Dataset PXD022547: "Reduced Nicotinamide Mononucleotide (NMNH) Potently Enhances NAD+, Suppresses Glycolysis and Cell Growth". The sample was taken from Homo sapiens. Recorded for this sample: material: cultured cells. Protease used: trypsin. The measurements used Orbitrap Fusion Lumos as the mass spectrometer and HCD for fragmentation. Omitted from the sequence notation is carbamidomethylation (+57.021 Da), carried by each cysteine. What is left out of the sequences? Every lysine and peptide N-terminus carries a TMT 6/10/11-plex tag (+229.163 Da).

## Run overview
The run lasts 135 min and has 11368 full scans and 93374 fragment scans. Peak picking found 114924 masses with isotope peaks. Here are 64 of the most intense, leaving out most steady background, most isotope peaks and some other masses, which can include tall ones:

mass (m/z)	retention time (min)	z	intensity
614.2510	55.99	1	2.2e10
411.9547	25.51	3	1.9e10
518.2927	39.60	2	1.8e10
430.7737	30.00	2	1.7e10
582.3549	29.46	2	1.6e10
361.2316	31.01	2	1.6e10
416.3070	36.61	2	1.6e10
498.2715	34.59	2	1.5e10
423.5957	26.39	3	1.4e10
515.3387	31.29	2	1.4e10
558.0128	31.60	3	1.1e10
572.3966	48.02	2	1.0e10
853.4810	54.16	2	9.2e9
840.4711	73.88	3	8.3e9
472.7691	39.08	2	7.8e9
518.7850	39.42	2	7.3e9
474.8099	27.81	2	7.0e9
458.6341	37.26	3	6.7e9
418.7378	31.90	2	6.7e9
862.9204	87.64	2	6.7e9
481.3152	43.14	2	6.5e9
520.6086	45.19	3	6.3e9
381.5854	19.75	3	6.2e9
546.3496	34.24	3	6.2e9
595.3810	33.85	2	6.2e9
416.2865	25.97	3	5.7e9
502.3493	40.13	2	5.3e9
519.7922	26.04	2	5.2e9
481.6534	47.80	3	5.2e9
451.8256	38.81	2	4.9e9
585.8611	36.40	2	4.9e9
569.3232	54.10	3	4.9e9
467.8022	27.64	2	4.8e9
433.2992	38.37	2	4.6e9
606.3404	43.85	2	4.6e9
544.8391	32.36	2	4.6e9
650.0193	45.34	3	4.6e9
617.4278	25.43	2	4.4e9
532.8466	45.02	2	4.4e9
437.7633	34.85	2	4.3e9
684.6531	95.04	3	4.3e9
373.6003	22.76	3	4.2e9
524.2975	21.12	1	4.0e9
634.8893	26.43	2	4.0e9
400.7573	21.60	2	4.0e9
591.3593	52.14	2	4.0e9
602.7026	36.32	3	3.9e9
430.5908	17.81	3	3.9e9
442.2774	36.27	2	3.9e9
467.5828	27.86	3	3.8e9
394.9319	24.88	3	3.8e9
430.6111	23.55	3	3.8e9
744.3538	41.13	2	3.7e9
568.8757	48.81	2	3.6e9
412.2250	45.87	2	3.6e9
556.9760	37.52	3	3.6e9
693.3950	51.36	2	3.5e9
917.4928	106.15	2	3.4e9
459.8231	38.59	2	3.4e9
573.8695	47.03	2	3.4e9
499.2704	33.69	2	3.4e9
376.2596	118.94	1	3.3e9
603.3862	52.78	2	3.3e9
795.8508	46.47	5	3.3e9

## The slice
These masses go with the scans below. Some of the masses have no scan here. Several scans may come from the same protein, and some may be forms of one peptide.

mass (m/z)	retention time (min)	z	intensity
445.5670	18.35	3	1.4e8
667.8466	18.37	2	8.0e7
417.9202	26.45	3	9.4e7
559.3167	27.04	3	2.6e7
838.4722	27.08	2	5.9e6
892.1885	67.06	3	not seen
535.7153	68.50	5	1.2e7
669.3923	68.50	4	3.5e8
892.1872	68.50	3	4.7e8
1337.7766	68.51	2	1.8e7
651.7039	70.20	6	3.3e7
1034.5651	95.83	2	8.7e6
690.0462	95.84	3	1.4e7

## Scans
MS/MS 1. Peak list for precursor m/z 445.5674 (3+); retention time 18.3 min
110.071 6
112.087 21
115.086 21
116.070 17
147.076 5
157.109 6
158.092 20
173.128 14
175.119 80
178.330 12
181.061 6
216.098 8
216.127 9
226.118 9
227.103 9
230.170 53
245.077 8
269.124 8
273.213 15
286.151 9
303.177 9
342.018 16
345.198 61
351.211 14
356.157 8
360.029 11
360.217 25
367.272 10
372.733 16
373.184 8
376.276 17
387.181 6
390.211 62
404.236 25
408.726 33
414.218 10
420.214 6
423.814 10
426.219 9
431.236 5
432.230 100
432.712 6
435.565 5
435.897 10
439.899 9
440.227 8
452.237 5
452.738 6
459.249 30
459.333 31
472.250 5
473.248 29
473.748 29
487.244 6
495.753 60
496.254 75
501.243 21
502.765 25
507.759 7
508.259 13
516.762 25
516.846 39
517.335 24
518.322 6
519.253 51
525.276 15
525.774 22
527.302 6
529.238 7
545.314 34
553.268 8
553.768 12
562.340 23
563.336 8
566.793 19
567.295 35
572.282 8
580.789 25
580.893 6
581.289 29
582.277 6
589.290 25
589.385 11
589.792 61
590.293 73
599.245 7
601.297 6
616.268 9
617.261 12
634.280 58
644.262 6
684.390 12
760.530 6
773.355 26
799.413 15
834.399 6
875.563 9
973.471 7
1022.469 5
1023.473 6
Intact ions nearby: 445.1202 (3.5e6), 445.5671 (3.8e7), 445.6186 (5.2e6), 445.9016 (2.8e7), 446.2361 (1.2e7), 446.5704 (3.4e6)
Call: DSLRDESQR [near certain, 99%]
Annotated peaks: 112.087 immonium R-NH3, 157.109 y1-H2O+, 158.092 y1-NH3+, 175.119 y1+, 216.098 SQ internal, 230.170 whole tag, 245.077 DE internal, 286.151 y2-NH3+, 303.177 y2+, 345.198 b1+, 351.211 b4++, 373.184 y3-NH3+, 387.181 y6-NH3++, 390.211 y3+, 404.236 a2+, 408.726 b5++, 414.218 b2-H2O+, 432.230 b2+, 452.237 y7++, 452.738 y7++ M+1, 472.250 SLRD internal, 473.248 b6++, 473.748 b6++ M+1, 487.244 y8-NH3++, 495.753 y8++, 496.254 y8++ M+1, 501.243 y4-H2O+, 507.759 b7-H2O++, 516.762 b7++, 519.253 y4+, 527.302 b3-H2O+, 545.314 b3+, 572.282 b8-NH3++, 580.789 b8++, 581.289 b8++ M+1, 616.268 y5-H2O+, 634.280 y5+, 684.390 b4-NH3+, 773.355 y6-NH3+, 799.413 b5-NH3+, 973.471 y8-NH3+

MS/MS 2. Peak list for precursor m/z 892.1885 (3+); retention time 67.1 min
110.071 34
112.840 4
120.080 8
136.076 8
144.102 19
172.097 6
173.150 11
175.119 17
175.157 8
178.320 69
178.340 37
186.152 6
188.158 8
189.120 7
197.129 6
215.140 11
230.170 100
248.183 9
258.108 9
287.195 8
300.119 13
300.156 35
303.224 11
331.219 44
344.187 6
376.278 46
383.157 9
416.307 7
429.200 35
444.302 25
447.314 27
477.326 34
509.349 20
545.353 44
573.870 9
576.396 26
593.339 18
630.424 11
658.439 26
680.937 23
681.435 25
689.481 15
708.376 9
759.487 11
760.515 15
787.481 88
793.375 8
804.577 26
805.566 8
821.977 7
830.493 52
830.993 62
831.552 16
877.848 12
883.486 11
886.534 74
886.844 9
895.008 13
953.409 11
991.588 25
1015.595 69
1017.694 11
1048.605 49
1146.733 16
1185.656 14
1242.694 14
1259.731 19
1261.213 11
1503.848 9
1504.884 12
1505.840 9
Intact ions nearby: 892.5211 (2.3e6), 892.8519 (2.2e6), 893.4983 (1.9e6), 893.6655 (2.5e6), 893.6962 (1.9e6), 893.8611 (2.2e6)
Call: TITLEVEPSDTIENVKAK [near certain, 99%]
Annotated peaks: 197.129 IT-H2O internal, 215.140 IT internal, 230.170 whole tag, 300.119 PSD internal, 303.224 a1+, 331.219 b1+, 344.187 TLE internal, 376.278 y1+, 416.307 a2+, 444.302 b2+, 447.314 y2+, 509.349 y5++, 545.353 b3+, 573.870 y6++, 658.439 b4+, 680.937 y8++, 681.435 y8++ M+1, 759.487 a5+, 787.481 b5+, 804.577 y3+, 821.977 y11-NH3++, 830.493 y11++, 830.993 y11++ M+1, 895.008 y12++, 1015.595 b7+, 1017.694 y5+, 1146.733 y6+

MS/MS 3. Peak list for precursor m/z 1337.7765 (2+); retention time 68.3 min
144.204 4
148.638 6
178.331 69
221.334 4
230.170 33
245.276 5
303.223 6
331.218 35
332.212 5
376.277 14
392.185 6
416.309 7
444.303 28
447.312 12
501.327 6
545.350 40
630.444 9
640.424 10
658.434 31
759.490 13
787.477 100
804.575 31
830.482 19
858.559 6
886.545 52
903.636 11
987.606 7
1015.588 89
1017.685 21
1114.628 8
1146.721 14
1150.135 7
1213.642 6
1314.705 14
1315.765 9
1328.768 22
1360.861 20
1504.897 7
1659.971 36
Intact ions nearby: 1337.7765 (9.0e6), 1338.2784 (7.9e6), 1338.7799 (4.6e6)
Same neutral mass as scan 2, in a different charge state. The peaks in common include that scan's b5+, b7+, y1+, y2+, y3+, y5+, y6+ and y11++.
Call: TITLEVEPSDTIENVKAK [near certain, 99%]
Annotated peaks: 230.170 whole tag, 303.223 a1+, 331.218 b1+, 376.277 y1+, 416.309 a2+, 444.303 b2+, 447.312 y2+, 545.350 b3+, 630.444 a4+, 640.424 b4-H2O+, 658.434 b4+, 787.477 b5+, 804.575 y3+, 830.482 y11++, 886.545 b6+, 903.636 y4+, 1015.588 b7+, 1017.685 y5+, 1114.628 b16++, 1146.721 y6+, 1150.135 b17++, 1314.705 b10+, 1328.768 p-H2O++, 1360.861 y8+, 1659.971 y11+

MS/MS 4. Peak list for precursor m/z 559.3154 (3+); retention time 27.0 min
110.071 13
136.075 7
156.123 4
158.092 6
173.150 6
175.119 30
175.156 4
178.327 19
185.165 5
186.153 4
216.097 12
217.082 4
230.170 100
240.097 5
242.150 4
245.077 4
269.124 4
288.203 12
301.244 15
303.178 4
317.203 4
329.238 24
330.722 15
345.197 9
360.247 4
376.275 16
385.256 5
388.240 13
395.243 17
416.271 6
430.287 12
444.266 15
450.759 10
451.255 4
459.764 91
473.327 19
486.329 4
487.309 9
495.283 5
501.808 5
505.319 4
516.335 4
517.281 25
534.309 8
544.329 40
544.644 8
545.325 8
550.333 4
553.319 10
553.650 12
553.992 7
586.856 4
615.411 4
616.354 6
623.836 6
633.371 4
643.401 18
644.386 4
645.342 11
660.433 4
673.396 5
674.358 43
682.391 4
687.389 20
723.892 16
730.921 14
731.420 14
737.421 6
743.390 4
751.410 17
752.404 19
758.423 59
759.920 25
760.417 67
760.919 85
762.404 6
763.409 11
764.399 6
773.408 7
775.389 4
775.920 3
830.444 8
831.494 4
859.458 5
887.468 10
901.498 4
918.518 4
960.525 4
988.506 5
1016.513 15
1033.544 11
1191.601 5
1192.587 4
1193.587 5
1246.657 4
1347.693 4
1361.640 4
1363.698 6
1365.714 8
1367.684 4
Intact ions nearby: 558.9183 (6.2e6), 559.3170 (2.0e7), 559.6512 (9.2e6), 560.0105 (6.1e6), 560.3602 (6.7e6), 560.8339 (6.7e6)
Call: VTNVDEEKQR [near certain, 99%]
Annotated peaks: 158.092 y1-NH3+, 175.119 y1+, 216.097 TN internal, 217.082 DE-CO internal, 230.170 whole tag, 245.077 DE internal, 301.244 a1+, 303.178 y2+, 329.238 b1+, 330.722 y3++, 395.243 y4++, 430.287 b2+, 450.759 y5-H2O++, 451.255 y5-NH3++, 459.764 y5++, 487.309 EK internal, 516.335 a3+, 517.281 y6++, 544.329 b3+, 553.319 p-H2O+++, 553.650 p-NH3+++, 616.354 EEK internal, 623.836 y8++, 643.401 b4+, 660.433 y3+, 674.358 y9++, 687.389 b8++, 751.410 b9++, 758.423 b5+, 887.468 b6+, 901.498 y5-NH3+, 918.518 y5+, 1016.513 b7+, 1033.544 y6+, 1246.657 y8+, 1347.693 y9+

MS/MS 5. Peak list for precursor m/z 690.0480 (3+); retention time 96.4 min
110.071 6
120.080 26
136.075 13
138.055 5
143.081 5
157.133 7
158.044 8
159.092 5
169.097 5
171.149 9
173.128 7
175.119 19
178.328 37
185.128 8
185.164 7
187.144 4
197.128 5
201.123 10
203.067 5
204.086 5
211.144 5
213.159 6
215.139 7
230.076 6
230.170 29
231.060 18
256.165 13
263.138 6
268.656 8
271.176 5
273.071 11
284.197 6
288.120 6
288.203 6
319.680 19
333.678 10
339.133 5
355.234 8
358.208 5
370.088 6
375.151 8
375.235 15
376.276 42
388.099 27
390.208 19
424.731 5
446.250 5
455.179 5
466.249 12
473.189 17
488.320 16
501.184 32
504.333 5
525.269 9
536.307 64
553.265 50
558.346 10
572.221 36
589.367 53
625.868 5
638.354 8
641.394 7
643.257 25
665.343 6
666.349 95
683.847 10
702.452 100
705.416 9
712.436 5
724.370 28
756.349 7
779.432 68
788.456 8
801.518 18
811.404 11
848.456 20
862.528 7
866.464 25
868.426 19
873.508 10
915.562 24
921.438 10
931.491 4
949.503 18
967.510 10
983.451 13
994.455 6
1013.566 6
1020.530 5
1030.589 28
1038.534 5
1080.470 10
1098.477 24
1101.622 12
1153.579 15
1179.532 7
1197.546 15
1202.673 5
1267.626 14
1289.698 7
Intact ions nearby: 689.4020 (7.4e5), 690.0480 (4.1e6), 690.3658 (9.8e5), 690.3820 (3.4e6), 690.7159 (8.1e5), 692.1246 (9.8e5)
Call: CYILSTADNVLTLSLR [near certain, 99%]
Annotated peaks: 136.075 immonium Y, 173.128 LS-CO internal, 175.119 y1+, 185.164 VL-CO internal, 187.144 LT-CO internal, 197.128 LT-H2O internal, 201.123 LS internal, 213.159 VL internal, 215.139 LT internal, 230.076 DN internal, 230.170 whole tag, 271.176 y2-NH3+, 288.120 TAD internal, 288.203 y2+, 358.208 y3-NH3+, 375.151 STAD internal, 375.235 y3+, 488.320 y4+, 525.269 a2+, 553.265 b2+, 589.367 y5+, 638.354 a3+, 666.349 b3+, 702.452 y6+, 779.432 b4+, 801.518 y7+, 848.456 b5-H2O+, 866.464 b5+, 915.562 y8+, 949.503 b6-H2O+, 967.510 b6+, 1013.566 y9-NH3+, 1020.530 b7-H2O+, 1030.589 y9+, 1101.622 y10+, 1153.579 b8+, 1202.673 y11+, 1267.626 b9+, 1289.698 y12+

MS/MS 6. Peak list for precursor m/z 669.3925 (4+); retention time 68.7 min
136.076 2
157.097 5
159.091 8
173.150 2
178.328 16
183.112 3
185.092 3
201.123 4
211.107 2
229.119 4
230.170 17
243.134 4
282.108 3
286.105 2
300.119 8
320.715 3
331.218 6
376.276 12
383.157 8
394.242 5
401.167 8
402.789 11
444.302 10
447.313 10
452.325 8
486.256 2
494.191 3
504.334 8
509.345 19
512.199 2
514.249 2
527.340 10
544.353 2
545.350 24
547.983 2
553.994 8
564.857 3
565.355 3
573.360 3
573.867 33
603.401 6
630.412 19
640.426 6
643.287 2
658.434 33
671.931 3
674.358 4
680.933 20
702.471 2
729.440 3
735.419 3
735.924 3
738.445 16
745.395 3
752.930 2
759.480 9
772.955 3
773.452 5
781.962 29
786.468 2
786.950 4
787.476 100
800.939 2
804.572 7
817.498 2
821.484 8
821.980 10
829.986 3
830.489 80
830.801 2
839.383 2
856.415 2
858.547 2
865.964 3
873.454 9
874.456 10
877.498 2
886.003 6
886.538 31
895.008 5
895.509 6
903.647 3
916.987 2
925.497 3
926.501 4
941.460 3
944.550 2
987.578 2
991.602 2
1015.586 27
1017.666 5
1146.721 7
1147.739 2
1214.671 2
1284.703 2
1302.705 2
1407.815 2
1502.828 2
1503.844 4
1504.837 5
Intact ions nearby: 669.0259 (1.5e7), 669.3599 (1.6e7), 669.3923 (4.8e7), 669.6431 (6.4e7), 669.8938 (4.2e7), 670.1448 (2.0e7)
The same neutral mass as scan 3, in a different charge state and at about the same time. Recurring here: scan 3's b6+, b7+, y1+, y2+, y3+, y4+, y6+ and y11++.
Call: TITLEVEPSDTIENVKAK [near certain, 99%]
Annotated peaks: 157.097 PS-CO internal, 185.092 PS internal, 201.123 EV-CO internal, 211.107 EV-H2O internal, 229.119 EV internal, 230.170 whole tag, 243.134 LE internal, 282.108 PSD-H2O internal, 300.119 PSD internal, 331.218 b1+, 376.276 y1+, 401.167 PSDT internal, 402.789 y3++, 444.302 b2+, 447.313 y2+, 452.325 y4++, 509.345 y5++, 514.249 PSDTI internal, 527.340 b3-H2O+, 545.350 b3+, 553.994 y11+++, 564.857 y6-H2O++, 565.355 y6-NH3++, 573.867 y6++, 630.412 y7++, 640.426 b4-H2O+, 658.434 b4+, 671.931 y8-H2O++, 680.933 y8++, 729.440 y9-H2O++, 738.445 y9++, 759.480 a5+, 772.955 y10-H2O++, 773.452 y10-NH3++, 781.962 y10++, 787.476 b5+, 804.572 y3+, 821.484 y11-H2O++, 821.980 y11-NH3++, 830.489 y11++, 858.547 a6+, 886.003 y12-H2O++, 886.538 b6+, 895.008 y12++, 895.509 y12++ M+1, 903.647 y4+, 944.550 y13++, 1015.586 b7+, 1146.721 y6+

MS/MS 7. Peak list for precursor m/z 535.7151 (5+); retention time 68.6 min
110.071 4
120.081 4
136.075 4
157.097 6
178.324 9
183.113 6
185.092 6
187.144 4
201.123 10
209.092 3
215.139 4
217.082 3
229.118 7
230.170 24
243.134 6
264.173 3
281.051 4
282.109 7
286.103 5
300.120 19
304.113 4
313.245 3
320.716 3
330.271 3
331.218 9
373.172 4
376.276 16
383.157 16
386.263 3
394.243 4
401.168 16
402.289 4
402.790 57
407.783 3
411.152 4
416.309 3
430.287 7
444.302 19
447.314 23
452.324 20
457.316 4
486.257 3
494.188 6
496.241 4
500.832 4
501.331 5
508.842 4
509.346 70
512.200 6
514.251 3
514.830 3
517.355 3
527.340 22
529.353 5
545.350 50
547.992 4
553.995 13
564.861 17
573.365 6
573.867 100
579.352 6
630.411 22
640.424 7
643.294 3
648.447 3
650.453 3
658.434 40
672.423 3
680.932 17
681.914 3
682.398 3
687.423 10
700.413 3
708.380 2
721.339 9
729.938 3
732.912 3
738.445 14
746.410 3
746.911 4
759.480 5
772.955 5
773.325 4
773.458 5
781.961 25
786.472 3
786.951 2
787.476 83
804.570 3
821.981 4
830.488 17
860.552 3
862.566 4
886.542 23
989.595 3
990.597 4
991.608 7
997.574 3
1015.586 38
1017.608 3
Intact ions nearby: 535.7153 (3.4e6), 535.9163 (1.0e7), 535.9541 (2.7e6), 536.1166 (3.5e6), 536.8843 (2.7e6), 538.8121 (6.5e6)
Same neutral mass as scan 3, at another charge and at about the same time. Shared peaks include scan 3's b4+, b5+, b6+, b7+, y1+, y2+, y3+ and y11++.
Call: TITLEVEPSDTIENVKAK [near certain, 99%]
Annotated peaks: 157.097 PS-CO internal, 185.092 PS internal, 187.144 IT-CO internal, 201.123 EV-CO internal, 215.139 IT internal, 217.082 DT internal, 229.118 EV internal, 230.170 whole tag, 243.134 LE internal, 282.109 PSD-H2O internal, 286.103 SDT-H2O internal, 300.120 PSD internal, 304.113 SDT internal, 331.218 b1+, 376.276 y1+, 401.168 PSDT internal, 402.790 y3++, 416.309 a2+, 430.287 y2-NH3+, 444.302 b2+, 447.314 y2+, 452.324 y4++, 500.832 y5-NH3++, 501.331 y5-NH3++ M+1, 509.346 y5++, 514.251 PSDTI internal, 517.355 a3+, 527.340 b3-H2O+, 545.350 b3+, 553.995 y11+++, 564.861 y6-H2O++, 573.867 y6++, 630.411 y7++, 640.424 b4-H2O+, 643.294 PSDTIE internal, 658.434 b4+, 672.423 y8-NH3++, 680.932 y8++, 729.938 y9-NH3++, 738.445 y9++, 759.480 a5+, 772.955 y10-H2O++, 773.458 y10-H2O++ M+1, 781.961 y10++, 787.476 b5+, 804.570 y3+, 821.981 y11-NH3++, 830.488 y11++, 886.542 b6+, 997.574 b7-H2O+, 1015.586 b7+

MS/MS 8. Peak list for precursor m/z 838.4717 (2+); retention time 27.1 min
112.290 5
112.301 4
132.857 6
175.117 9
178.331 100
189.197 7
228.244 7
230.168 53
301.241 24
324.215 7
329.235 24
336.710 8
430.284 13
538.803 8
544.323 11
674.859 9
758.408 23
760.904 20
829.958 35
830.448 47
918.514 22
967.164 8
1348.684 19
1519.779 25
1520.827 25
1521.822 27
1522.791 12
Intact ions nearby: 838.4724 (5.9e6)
The same neutral mass as scan 4, in a different charge state and at about the same time. Recurring here: that scan's b1+, b2+, b3+, y1+ and y5+.
Call: VTNVDEEKQR [near certain, 99%]
Annotated peaks: 175.117 y1+, 230.168 whole tag, 301.241 a1+, 329.235 b1+, 430.284 b2+, 544.323 b3+, 829.958 p-NH3++, 918.514 y5+

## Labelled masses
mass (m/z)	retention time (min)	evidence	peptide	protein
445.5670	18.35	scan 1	DSLRDESQR	CCDC43
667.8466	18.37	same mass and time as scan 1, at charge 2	DSLRDESQR	CCDC43
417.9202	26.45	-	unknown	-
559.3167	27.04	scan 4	VTNVDEEKQR	PDCD11
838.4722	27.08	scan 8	VTNVDEEKQR	PDCD11
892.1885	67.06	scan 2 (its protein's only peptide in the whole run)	TITLEVEPSDTIENVKAK	UBA52 (or a close relative) (rests on one peptide)
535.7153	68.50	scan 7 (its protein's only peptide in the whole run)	TITLEVEPSDTIENVKAK	UBA52 (or a close relative) (rests on one peptide)
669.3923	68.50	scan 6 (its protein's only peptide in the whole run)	TITLEVEPSDTIENVKAK	UBA52 (or a close relative) (rests on one peptide)
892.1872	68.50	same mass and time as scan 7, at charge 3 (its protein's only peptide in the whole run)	TITLEVEPSDTIENVKAK	UBA52 (or a close relative) (rests on one peptide)
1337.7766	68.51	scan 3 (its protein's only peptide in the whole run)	TITLEVEPSDTIENVKAK	UBA52 (or a close relative) (rests on one peptide)
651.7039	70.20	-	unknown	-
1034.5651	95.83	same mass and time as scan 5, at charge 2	CYILSTADNVLTLSLR	PDCD11
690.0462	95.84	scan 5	CYILSTADNVLTLSLR	PDCD11

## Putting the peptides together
- Scans 4, 5 and 8: 2 peptides of Protein RRP5 homolog (PDCD11, Q14690). These scans cover residues 783-792 and 1283-1298 of its 1871 residues.